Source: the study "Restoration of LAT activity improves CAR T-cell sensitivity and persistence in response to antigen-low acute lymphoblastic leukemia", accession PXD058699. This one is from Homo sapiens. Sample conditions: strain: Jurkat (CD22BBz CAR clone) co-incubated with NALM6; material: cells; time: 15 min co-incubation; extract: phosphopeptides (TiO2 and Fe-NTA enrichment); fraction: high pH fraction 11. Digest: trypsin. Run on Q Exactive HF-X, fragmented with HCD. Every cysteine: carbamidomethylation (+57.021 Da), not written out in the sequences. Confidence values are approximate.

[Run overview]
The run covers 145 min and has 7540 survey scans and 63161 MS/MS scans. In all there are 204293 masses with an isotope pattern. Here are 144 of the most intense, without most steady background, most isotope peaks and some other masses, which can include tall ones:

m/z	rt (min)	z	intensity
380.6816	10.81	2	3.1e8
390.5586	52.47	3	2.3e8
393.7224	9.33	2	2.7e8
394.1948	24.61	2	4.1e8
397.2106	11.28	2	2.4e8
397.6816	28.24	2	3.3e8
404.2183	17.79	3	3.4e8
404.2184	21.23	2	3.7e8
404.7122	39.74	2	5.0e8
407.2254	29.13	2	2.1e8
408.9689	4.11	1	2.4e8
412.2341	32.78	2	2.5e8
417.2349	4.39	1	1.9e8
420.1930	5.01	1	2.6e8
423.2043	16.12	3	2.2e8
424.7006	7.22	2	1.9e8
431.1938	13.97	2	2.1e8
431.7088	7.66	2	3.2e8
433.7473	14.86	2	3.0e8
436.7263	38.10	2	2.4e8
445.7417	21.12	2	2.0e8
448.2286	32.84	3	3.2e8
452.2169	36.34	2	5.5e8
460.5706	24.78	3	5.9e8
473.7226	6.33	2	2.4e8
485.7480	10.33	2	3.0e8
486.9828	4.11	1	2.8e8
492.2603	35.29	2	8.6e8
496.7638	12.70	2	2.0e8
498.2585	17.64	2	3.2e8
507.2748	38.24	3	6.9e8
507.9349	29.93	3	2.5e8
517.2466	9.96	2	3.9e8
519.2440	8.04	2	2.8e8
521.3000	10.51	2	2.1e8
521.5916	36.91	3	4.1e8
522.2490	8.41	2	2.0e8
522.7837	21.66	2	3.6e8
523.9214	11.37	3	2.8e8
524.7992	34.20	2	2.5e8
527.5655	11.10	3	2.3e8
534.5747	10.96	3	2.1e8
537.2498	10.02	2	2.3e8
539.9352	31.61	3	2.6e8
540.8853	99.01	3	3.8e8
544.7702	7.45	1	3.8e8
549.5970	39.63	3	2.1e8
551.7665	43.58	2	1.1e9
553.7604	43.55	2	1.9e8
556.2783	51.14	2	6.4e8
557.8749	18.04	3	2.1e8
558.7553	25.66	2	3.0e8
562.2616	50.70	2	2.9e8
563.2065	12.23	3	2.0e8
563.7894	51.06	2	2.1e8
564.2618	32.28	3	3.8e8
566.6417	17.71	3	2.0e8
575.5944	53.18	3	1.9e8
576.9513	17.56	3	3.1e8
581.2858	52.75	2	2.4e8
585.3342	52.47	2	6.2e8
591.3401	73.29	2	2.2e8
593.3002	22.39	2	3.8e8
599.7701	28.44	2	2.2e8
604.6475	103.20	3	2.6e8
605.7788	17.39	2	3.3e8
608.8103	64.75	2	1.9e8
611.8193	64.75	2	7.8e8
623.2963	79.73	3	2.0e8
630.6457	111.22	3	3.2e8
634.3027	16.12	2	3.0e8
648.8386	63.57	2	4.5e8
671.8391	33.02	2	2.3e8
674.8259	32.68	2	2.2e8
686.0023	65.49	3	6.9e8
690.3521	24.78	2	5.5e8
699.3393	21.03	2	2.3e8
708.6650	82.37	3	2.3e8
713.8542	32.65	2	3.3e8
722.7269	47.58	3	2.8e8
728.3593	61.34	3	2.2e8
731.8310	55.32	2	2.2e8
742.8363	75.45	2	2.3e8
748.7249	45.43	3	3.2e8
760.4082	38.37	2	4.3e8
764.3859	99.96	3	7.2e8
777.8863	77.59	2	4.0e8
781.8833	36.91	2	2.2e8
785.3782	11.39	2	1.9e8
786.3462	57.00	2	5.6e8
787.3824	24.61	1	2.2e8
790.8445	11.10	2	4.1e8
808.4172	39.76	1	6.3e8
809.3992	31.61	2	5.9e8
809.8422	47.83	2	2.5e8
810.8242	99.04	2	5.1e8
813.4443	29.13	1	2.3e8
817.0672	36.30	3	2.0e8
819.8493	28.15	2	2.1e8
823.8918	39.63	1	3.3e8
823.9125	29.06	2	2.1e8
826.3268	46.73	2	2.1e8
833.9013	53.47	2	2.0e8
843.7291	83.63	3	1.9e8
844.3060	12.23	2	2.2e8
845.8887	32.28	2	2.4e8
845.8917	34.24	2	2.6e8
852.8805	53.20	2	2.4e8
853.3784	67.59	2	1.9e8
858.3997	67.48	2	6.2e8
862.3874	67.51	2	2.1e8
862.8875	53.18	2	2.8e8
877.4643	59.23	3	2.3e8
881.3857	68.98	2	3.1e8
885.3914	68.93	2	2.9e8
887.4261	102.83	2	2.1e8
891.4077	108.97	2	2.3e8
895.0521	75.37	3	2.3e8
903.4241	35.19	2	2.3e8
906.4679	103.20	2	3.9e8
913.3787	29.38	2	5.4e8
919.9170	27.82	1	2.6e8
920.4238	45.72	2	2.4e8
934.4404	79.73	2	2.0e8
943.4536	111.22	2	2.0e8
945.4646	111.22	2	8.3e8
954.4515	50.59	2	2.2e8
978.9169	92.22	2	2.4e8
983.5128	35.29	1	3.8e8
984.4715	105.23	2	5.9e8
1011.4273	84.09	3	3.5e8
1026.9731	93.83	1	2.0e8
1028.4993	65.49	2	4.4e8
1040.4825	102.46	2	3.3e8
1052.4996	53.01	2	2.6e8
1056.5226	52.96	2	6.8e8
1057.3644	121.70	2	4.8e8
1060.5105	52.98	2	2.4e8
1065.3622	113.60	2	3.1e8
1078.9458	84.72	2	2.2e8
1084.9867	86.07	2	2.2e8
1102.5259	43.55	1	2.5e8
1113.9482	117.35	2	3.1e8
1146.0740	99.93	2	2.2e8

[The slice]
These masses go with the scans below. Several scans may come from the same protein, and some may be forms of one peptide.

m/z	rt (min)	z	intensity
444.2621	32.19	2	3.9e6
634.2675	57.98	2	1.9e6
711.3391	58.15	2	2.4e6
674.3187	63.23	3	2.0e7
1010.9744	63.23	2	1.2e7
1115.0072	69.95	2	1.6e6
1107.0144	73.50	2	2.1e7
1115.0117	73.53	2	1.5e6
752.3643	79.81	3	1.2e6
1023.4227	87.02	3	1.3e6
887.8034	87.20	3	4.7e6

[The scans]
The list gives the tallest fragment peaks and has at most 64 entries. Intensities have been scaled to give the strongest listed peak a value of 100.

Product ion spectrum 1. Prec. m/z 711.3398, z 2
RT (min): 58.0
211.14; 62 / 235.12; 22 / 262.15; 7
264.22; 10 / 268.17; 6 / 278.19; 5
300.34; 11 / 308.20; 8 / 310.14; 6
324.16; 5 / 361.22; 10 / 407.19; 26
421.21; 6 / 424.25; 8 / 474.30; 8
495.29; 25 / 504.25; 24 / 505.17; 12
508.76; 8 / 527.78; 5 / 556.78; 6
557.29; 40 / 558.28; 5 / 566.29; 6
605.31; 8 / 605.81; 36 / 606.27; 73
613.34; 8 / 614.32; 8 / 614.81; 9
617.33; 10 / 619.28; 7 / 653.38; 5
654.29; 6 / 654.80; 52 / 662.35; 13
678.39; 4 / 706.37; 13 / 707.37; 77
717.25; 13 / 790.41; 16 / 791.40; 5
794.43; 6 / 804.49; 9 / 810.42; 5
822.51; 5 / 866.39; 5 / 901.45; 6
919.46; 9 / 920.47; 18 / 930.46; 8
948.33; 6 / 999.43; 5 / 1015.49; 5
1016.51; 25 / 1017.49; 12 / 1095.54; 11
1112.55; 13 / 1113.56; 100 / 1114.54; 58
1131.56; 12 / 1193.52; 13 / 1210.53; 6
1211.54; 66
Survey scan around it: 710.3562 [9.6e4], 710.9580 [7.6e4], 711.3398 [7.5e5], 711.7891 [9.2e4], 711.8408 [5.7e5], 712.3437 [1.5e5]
Peptide call: LPPPET(ph)PDACLK(+4)
Confidence: 0.99
Alternatives: none in contention
From: Retinoic acid-induced protein 1 (RAI1, Q7Z5J4)
Fragment annotation: 264.22 y2 +LK(+4), 424.25 y3 +C, 495.29 y4 +A, 707.37 y6 +PD, 1211.54 y10, 606.27 y10^2, 654.80 y11^2 +P, 211.14 b2 +LP, 308.20 b3 +P, 790.41 y7-H3PO4, 919.46 y8-H3PO4, 1016.51 y9-H3PO4, 508.76 y9-H3PO4^2, 1113.56 y10-H3PO4, 1193.52 y10-H2O, 557.29 y10-H3PO4^2, 605.81 y11-H3PO4^2, 617.33 b6-H3PO4, 662.35 prec-H3PO4^2, 324.16 internal-PPE, 421.21 internal-PPPE, 505.17 internal-PPET(ph), 717.25 internal-PPET(ph)PD

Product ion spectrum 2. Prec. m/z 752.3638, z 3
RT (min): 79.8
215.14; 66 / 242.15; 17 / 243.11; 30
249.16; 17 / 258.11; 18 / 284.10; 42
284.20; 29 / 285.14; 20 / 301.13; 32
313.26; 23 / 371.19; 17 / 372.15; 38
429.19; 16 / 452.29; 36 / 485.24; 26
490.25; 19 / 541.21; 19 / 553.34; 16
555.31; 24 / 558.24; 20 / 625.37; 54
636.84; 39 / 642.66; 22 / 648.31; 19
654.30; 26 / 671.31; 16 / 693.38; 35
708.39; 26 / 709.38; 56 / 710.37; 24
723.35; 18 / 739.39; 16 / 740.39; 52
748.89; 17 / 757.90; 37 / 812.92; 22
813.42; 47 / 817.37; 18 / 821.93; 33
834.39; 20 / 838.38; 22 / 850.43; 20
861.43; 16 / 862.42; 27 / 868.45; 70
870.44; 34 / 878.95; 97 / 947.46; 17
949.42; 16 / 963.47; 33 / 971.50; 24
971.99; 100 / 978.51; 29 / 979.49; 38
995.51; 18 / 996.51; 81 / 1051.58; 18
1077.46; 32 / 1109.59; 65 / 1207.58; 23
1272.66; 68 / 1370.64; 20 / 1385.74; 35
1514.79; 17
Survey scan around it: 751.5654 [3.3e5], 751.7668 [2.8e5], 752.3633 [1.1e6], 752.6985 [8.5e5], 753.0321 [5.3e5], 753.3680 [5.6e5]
Peptide call: TLWNQELYIQQDNS(ph)ER(+6)K(+4)
Confidence: 0.99
Alternatives: none in contention
From: G-patch domain and KOW motifs-containing protein (GPKOW, Q92917)
Fragment annotation: 313.26 y2 +R(+6)K(+4), 723.35 y5 +NS(ph)E, 838.38 y6 +D, 1207.58 y9 +IQQ, 1370.64 y10 +Y, 215.14 b2 +TL, 625.37 y5-H3PO4, 740.39 y6-H3PO4, 868.45 y7-H3PO4, 949.42 y7-NH3, 996.51 y8-H3PO4, 1077.46 y8-NH3, 1109.59 y9-H3PO4, 555.31 y9-H3PO4^2, 1272.66 y10-H3PO4, 636.84 y10-H3PO4^2, 1385.74 y11-H3PO4, 693.38 y11-H3PO4^2, 1514.79 y12-H3PO4, 757.90 y12-H3PO4^2, 821.93 y13-H3PO4^2, 862.42 y13-NH3^2, 878.95 y14-H3PO4^2, 971.99 y15-H3PO4^2, 242.15 internal-IQ, 243.11 internal-NQ, 258.11 internal-QE, 301.13 internal-WN, 371.19 internal-QEL, 372.15 internal-NQE, 429.19 internal-WNQ, 485.24 internal-NQEL, 558.24 internal-WNQE

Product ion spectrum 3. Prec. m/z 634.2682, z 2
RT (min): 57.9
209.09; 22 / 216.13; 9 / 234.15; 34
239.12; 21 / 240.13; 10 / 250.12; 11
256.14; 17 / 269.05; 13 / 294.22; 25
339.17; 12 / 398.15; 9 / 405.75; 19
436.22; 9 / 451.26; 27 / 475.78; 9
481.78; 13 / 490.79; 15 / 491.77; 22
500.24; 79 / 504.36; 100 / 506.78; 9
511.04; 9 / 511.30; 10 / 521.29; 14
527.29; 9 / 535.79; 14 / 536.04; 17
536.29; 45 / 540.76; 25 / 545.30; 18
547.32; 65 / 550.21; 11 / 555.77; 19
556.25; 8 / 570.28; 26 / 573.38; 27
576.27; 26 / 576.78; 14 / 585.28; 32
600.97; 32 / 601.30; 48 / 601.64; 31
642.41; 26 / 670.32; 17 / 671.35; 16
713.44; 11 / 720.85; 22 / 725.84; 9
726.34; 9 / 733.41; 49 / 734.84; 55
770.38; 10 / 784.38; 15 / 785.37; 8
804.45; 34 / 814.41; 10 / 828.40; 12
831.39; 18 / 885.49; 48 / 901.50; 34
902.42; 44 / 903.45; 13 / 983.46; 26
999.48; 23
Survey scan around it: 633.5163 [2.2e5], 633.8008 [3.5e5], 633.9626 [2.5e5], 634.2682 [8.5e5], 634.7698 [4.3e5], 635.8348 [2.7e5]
Peptide call: ST(ph)PACS(ph)PILR(+6)
Confidence: 0.60
Alternatives: S(ph)TPACS(ph)PILR(+6) 0.35
Too few site-determining ions to place the modification firmly.
From: Protein Aster-B (GRAMD1B, Q3KR37)
Fragment annotation for the leading candidate: 294.22 y2 +LR(+6), 504.36 y4 +PI, 671.35 y5 +S(ph), 831.39 y6 +C, 902.42 y7 +A, 999.48 y8 +P, 500.24 y8^2, 269.05 b2 +ST(ph), 573.38 y5-H3PO4, 733.41 y6-H3PO4, 804.45 y7-H3PO4, 901.50 y8-H3PO4, 451.26 y8-H3PO4^2, 339.17 b4-H3PO4, 585.28 prec-H3PO4^2

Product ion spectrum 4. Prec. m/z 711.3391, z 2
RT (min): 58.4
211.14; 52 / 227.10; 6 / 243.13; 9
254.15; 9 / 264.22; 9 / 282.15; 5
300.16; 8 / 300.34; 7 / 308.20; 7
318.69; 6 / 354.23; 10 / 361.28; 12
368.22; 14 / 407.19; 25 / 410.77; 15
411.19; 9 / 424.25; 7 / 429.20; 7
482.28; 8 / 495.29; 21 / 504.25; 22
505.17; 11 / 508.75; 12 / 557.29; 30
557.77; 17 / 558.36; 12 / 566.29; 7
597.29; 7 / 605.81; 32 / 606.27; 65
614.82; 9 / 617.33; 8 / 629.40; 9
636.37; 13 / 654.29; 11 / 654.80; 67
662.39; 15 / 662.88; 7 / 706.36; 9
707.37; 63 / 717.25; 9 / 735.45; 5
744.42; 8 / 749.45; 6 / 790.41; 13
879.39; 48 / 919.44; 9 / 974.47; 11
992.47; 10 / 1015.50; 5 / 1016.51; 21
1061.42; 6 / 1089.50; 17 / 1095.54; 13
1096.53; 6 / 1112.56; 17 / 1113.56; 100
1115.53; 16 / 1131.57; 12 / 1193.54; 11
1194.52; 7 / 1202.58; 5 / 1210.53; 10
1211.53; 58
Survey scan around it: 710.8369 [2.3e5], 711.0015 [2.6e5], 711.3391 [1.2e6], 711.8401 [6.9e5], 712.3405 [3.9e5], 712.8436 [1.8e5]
The same precursor as scan 1 and at about the same time. Shared peaks include that scan's b3, y2, y3, y4, y6, y10, y10^2 and y11^2.
Peptide call: LPPPET(ph)PDACLK(+4)
Confidence: 0.99
Alternatives: none in contention
From: Retinoic acid-induced protein 1 (RAI1, Q7Z5J4)
Fragment annotation: 264.22 y2 +LK(+4), 424.25 y3 +C, 495.29 y4 +A, 707.37 y6 +PD, 1211.53 y10, 606.27 y10^2, 654.80 y11^2 +P, 211.14 b2 +LP, 308.20 b3 +P, 790.41 y7-H3PO4, 1016.51 y9-H3PO4, 508.75 y9-H3PO4^2, 1113.56 y10-H3PO4, 557.29 y10-H3PO4^2, 605.81 y11-H3PO4^2, 617.33 b6-H3PO4, 227.10 internal-PE, 505.17 internal-PPET(ph), 717.25 internal-PPET(ph)PD

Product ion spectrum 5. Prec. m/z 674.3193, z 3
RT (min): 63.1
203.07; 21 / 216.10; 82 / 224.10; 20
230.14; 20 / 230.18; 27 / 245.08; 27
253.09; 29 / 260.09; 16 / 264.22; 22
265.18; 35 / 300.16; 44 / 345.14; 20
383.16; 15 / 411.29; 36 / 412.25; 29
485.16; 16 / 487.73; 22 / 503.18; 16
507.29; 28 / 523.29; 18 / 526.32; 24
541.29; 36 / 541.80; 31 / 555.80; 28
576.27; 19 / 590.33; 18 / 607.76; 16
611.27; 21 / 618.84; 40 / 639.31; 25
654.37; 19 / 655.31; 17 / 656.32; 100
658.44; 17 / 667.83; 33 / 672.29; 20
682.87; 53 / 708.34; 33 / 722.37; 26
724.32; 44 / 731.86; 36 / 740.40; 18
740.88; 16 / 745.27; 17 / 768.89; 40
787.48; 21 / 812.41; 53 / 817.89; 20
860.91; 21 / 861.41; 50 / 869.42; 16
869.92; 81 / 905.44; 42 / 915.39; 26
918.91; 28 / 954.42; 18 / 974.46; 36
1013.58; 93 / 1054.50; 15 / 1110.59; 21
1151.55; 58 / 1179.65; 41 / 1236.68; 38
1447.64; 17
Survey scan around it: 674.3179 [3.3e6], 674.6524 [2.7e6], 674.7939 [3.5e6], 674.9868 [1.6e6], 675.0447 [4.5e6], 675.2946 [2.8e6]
Peptide call: LADSGDGAGPS(ph)PEEK(+4)DFLK(+4)
Confidence: 0.99
Alternatives: none in contention
From: G-patch domain and KOW motifs-containing protein (GPKOW, Q92917)
Fragment annotation: 264.22 y2 +LK(+4), 411.29 y3 +F, 526.32 y4 +D, 658.44 y5 +K(+4), 787.48 y6 +E, 1013.58 y8 +PE, 507.29 y8^2, 667.83 y11^2 +GPS(ph), 731.86 y13^2 +GA, 817.89 y15^2 +GD, 861.41 y16^2 +S, 918.91 y17^2 +D, 954.42 y18^2 +A, 300.16 b3 +LAD, 541.80 y9-H3PO4^2, 1179.65 y10-H3PO4, 590.33 y10-H3PO4^2, 1236.68 y11-H3PO4, 618.84 y11-H3PO4^2, 682.87 y13-H3PO4^2, 768.89 y15-H3PO4^2, 812.41 y16-H3PO4^2, 869.92 y17-H3PO4^2, 905.44 y18-H3PO4^2, 203.07 internal-DS, 260.09 internal-DSG

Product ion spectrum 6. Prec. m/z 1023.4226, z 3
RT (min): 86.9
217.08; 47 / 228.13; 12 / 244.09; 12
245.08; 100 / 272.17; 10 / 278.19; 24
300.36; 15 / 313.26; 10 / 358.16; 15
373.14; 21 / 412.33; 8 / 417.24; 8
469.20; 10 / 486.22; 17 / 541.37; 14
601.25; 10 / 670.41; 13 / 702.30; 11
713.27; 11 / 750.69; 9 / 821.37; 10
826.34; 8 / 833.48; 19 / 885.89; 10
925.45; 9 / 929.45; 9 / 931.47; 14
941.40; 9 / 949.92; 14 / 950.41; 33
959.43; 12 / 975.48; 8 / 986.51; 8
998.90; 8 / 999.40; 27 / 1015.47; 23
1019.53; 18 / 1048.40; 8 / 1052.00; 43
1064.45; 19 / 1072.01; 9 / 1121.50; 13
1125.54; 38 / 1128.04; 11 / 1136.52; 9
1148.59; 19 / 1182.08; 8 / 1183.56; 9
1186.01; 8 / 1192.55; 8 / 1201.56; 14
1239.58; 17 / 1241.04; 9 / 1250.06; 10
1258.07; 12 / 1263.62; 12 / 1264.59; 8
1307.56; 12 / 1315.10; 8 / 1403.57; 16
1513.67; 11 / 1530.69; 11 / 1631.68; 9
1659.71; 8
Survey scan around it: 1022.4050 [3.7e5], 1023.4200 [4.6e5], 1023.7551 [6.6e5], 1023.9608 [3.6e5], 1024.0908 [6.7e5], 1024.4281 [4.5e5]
Peptide call: DELNEELIQEES(ph)S(ph)EDEGEYEEVR(+6)K(+4)
Confidence: 0.99
Alternatives: none in contention
From: Ribosome quality control complex subunit NEMF (NEMF, O60524)
Fragment annotation: 313.26 y2 +R(+6)K(+4), 412.33 y3 +V, 541.37 y4 +E, 670.41 y5 +E, 833.48 y6 +Y, 417.24 y6^2, 1019.53 y8 +GE, 1148.59 y9 +E, 1263.62 y10 +D, 245.08 b2 +DE, 358.16 b3 +L, 601.25 b5 +NE, 1048.40 y16-NH3^2, 1064.45 y17-H3PO4^2, 1403.57 y22-H2O^2, 713.27 b6-NH3, 826.34 b7-NH3, 217.08 a2, 373.14 internal-NEE, 486.22 internal-ELNE

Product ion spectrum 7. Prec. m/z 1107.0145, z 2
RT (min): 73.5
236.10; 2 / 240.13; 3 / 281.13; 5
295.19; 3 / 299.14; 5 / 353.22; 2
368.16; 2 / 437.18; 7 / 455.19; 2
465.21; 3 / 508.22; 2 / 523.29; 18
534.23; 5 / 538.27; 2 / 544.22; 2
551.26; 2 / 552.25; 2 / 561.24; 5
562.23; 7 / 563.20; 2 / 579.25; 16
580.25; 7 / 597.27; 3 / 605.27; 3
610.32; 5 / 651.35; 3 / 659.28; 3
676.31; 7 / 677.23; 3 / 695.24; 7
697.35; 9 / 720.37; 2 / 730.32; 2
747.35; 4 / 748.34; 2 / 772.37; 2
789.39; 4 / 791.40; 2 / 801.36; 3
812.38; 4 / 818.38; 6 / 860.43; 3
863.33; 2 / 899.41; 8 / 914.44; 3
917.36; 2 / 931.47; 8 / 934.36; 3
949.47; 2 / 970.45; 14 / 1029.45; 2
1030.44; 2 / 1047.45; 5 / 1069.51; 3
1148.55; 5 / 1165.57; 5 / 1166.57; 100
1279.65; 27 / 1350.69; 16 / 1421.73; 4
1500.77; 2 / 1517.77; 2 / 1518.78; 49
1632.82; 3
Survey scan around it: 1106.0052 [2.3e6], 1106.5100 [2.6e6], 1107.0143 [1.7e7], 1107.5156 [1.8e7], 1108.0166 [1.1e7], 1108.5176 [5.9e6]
Peptide call: AASS(ph)PSNPAALPVASDSSPMGSK(+4)
Confidence: 0.80
Alternatives: AAS(ph)SPSNPAALPVASDSSPMGSK(+4) 0.15
Too few site-determining ions to place the modification firmly.
From: Retinoic acid-induced protein 1 (RAI1, Q7Z5J4)
Fragment annotation for the leading candidate: 295.19 y3 +GSK(+4), 523.29 y5 +PM, 610.32 y6 +S, 697.35 y7 +S, 812.38 y8 +D, 899.41 y9 +S, 970.45 y10 +A, 1069.51 y11 +V, 1166.57 y12 +P, 1279.65 y13 +L, 1350.69 y14 +A, 1421.73 y15 +A, 1518.78 y16 +P, 1632.82 y17 +N, 860.43 y18^2 +S, 695.24 b7, 863.33 b9 +PA, 934.36 b10 +A, 1047.45 b11 +L, 1148.55 y12-H2O, 1500.77 y16-H2O, 299.14 b4-H3PO4, 597.27 b7-H3PO4, 677.23 b7-H2O, 949.47 b11-H3PO4, 1029.45 b11-H2O, 240.13 internal-PAA, 353.22 internal-PAAL, 538.27 internal-PSNPAA, 1030.44 b11-H2O 13C

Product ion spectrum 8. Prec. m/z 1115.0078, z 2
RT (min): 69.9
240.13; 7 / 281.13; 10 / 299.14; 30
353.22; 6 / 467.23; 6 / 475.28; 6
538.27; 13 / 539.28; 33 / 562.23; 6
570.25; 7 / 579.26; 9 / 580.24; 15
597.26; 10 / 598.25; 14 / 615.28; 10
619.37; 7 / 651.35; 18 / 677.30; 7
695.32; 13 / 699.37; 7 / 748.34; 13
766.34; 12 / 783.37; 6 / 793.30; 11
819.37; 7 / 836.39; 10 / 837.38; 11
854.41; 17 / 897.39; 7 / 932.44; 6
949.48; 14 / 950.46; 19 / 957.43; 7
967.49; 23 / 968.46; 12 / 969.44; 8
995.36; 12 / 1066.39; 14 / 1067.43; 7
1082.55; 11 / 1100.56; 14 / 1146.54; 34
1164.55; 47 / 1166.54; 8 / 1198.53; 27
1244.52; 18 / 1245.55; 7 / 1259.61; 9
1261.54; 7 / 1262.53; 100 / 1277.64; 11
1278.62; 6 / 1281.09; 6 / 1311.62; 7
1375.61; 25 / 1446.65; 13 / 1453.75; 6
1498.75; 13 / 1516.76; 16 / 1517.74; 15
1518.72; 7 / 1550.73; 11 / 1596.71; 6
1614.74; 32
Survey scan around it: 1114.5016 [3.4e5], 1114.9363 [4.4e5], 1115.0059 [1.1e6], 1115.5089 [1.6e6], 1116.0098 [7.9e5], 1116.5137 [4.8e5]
Peptide call: AASSPSNPAALPVASDSS(ph)PM(ox)GSK(+4)
Confidence: 0.70
Alternatives: AASSPSNPAALPVASDS(ph)SPM(ox)GSK(+4) 0.15
Too few site-determining ions to place the modification firmly.
From: Retinoic acid-induced protein 1 (RAI1, Q7Z5J4)
Fragment annotation for the leading candidate: 539.28 y5, 793.30 y7 +SS(ph), 995.36 y9 +SD, 1066.39 y10 +A, 1262.53 y12 +PV, 1375.61 y13 +L, 1446.65 y14 +A, 1614.74 y16 +PA, 615.28 b7, 783.37 b9 +PA, 854.41 b10 +A, 967.49 b11 +L, 475.28 y5-CH4SO, 695.32 y7-H3PO4, 897.39 y9-H3PO4, 1164.55 y12-H3PO4, 1198.53 y12-CH4SO, 1244.52 y12-H2O, 1277.64 y13-H3PO4, 1311.62 y13-CH4SO, 1516.76 y16-H3PO4, 1596.71 y16-H2O, 299.14 b4-H2O, 597.26 b7-H2O, 598.25 b7-NH3, 766.34 b9-NH3, 836.39 b10-H2O, 837.38 b10-NH3, 949.48 b11-H2O, 950.46 b11-NH3, 240.13 internal-PAA, 353.22 internal-PAAL, 467.23 internal-PSNPA, 538.27 internal-PSNPAA

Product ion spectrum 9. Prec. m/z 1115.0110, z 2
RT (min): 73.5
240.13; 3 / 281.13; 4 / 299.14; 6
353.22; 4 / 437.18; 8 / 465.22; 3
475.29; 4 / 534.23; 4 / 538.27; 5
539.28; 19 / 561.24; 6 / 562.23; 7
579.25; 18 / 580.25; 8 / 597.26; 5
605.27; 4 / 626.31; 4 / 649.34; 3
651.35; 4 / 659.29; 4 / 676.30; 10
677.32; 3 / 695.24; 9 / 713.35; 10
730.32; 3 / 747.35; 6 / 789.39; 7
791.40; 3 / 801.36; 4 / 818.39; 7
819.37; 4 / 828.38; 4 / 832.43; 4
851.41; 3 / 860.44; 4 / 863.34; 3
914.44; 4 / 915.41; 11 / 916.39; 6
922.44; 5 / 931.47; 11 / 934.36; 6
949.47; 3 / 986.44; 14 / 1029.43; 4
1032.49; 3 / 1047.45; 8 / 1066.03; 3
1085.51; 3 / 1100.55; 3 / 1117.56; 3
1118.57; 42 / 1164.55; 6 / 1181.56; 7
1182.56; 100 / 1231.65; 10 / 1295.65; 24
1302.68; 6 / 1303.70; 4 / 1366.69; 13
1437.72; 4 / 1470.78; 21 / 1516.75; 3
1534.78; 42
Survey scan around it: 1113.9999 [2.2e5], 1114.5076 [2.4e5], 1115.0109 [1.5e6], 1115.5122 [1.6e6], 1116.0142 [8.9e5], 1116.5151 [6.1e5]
Peptide call: AASS(ph)PSNPAALPVASDSSPM(ox)GSK(+4)
Confidence: 0.80
Alternatives: AAS(ph)SPSNPAALPVASDSSPM(ox)GSK(+4) 0.15
Too few site-determining ions to place the modification firmly.
From: Retinoic acid-induced protein 1 (RAI1, Q7Z5J4)
Fragment annotation for the leading candidate: 539.28 y5, 626.31 y6 +S, 713.35 y7 +S, 828.38 y8 +D, 915.41 y9 +S, 986.44 y10 +A, 1085.51 y11 +V, 1182.56 y12 +P, 1295.65 y13 +L, 1366.69 y14 +A, 1437.72 y15 +A, 1534.78 y16 +P, 695.24 b7, 863.34 b9 +PA, 934.36 b10 +A, 1047.45 b11 +L, 475.29 y5-CH4SO, 649.34 y7-CH4SO, 851.41 y9-CH4SO, 922.44 y10-CH4SO, 1118.57 y12-CH4SO, 1164.55 y12-H2O, 1231.65 y13-CH4SO, 1470.78 y16-CH4SO, 1516.75 y16-H2O, 299.14 b4-H3PO4, 597.26 b7-H3PO4, 949.47 b11-H3PO4, 1029.43 b11-H2O, 1066.03 prec-H3PO4^2, 240.13 internal-PAA, 353.22 internal-PAAL, 538.27 internal-PSNPAA

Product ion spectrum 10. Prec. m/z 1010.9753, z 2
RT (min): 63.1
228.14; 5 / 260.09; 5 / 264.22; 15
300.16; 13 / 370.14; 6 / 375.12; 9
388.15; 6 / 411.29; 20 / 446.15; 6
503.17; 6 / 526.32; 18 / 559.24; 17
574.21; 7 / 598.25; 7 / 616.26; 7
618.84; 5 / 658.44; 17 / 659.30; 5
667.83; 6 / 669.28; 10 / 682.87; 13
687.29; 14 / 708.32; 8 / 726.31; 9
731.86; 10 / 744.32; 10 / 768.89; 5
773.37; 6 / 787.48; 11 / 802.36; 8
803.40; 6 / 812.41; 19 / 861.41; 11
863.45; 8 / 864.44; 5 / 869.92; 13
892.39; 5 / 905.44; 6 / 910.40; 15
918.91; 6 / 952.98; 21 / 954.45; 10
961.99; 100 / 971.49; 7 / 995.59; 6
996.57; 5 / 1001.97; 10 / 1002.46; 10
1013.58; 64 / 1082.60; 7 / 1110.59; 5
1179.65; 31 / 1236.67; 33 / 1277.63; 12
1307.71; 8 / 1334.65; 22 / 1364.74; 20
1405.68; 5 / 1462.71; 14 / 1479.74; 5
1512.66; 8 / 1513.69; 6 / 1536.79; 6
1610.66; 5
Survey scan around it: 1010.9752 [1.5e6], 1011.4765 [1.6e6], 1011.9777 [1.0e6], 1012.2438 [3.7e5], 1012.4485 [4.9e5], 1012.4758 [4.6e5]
Same neutral mass as scan 5, at another charge and at about the same time. The peaks in common include scan 5's y4, y5, y6, y8, y11^2, y13^2, y16^2 and y17^2.
Peptide call: LADSGDGAGPS(ph)PEEK(+4)DFLK(+4)
Confidence: 0.99
Alternatives: none in contention
From: G-patch domain and KOW motifs-containing protein (GPKOW, Q92917)
Fragment annotation: 264.22 y2 +LK(+4), 411.29 y3 +F, 526.32 y4 +D, 658.44 y5 +K(+4), 787.48 y6 +E, 1013.58 y8 +PE, 1277.63 y10 +PS(ph), 1334.65 y11 +G, 667.83 y11^2, 1405.68 y12 +A, 1462.71 y13 +G, 731.86 y13^2, 861.41 y16^2 +SGD, 918.91 y17^2 +D, 300.16 b3 +LAD, 559.24 b6 +SGD, 616.26 b7 +G, 687.29 b8 +A, 744.32 b9 +G, 1610.66 b16, 1082.60 y9-H3PO4, 1179.65 y10-H3PO4, 1236.67 y11-H3PO4, 618.84 y11-H3PO4^2, 1307.71 y12-H3PO4, 1364.74 y13-H3PO4, 682.87 y13-H3PO4^2, 1536.79 y15-H3PO4, 768.89 y15-H3PO4^2, 812.41 y16-H3PO4^2, 869.92 y17-H3PO4^2, 905.44 y18-H3PO4^2, 598.25 b7-H2O, 669.28 b8-H2O, 726.31 b9-H2O, 910.40 b11-H3PO4, 659.30 a8, 961.99 prec-H3PO4^2, 1001.97 prec-H2O^2, 1002.46 prec-NH3^2, 260.09 internal-DSG, 375.12 internal-DSGD

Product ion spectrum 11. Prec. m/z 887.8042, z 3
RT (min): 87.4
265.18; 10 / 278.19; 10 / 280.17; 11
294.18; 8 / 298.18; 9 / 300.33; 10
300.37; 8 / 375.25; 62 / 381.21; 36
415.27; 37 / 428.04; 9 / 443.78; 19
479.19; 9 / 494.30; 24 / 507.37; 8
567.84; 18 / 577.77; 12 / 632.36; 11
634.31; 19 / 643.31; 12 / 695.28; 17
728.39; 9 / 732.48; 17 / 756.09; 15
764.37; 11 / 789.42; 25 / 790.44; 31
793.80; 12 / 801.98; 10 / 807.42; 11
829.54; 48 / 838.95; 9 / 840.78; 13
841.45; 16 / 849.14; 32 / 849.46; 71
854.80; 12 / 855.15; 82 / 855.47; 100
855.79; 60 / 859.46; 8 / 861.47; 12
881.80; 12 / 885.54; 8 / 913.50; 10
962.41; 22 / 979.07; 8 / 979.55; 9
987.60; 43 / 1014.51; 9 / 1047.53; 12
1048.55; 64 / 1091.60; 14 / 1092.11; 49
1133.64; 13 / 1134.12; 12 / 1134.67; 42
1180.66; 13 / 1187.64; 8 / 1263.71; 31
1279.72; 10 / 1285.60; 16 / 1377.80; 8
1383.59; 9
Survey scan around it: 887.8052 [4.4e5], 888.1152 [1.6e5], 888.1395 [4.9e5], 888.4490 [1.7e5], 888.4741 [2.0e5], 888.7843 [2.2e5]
Peptide call: unassigned

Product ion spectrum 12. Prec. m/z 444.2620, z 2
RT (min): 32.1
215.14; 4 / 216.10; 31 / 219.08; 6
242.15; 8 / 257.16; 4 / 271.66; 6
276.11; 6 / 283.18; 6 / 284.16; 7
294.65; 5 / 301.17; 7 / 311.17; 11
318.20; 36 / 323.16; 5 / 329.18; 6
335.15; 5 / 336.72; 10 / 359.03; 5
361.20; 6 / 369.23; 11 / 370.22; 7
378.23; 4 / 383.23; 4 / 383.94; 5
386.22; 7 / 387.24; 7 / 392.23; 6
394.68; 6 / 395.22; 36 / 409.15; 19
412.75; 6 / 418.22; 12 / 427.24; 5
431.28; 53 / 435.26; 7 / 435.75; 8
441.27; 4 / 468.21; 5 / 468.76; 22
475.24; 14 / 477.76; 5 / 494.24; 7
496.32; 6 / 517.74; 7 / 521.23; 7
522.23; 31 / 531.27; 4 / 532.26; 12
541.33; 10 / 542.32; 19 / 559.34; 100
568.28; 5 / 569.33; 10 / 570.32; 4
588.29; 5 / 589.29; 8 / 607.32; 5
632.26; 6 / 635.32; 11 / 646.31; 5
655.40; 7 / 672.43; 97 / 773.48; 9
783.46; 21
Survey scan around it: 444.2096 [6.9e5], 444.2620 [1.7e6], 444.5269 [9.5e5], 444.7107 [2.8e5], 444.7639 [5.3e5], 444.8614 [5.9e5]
Peptide call: NTLQLHR(+6)
Confidence: 0.99
Alternatives: none in contention
From: Large ribosomal subunit protein eL15 (RPL15, P61313)
Fragment annotation: 318.20 y2 +HR(+6), 431.28 y3 +L, 559.34 y4 +Q, 672.43 y5 +L, 336.72 y5^2, 773.48 y6 +T, 387.24 y6^2, 216.10 b2 +NT, 329.18 b3 +L, 570.32 b5 +QL, 301.17 y2-NH3, 541.33 y4-H2O, 542.32 y4-NH3, 271.66 y4-NH3^2, 655.40 y5-NH3, 378.23 y6-H2O^2, 311.17 b3-H2O, 435.26 prec-H2O^2, 435.75 prec-NH3^2, 215.14 internal-TL, 242.15 internal-LQ

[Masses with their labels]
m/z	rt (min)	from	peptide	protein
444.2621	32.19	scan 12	NTLQLHR(+6)	RPL15
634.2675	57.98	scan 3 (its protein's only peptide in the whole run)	ST(ph)PACS(ph)PILR(+6) (site uncertain)	GRAMD1B (rests on one peptide)
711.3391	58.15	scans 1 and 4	LPPPET(ph)PDACLK(+4)	RAI1
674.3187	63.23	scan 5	LADSGDGAGPS(ph)PEEK(+4)DFLK(+4)	GPKOW
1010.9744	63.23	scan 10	LADSGDGAGPS(ph)PEEK(+4)DFLK(+4)	GPKOW
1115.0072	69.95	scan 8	AASSPSNPAALPVASDSS(ph)PM(ox)GSK(+4) (site uncertain)	RAI1
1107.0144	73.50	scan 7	AASS(ph)PSNPAALPVASDSSPMGSK(+4) (site uncertain)	RAI1
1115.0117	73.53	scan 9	AASS(ph)PSNPAALPVASDSSPM(ox)GSK(+4) (site uncertain)	RAI1
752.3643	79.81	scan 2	TLWNQELYIQQDNS(ph)ER(+6)K(+4)	GPKOW
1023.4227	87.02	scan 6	DELNEELIQEES(ph)S(ph)EDEGEYEEVR(+6)K(+4)	NEMF
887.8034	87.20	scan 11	unlabelled	-

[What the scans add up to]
- Scans 1, 4, 7, 8 and 9: 2 peptides of Retinoic acid-induced protein 1 (RAI1, Q7Z5J4). These scans cover residues 1105-1127 and 1292-1303 of its 1906 residues.
- Scans 2, 5 and 10: 2 peptides of G-patch domain and KOW motifs-containing protein (GPKOW, Q92917). These scans cover residues 32-50 and 316-332 of its 476 residues.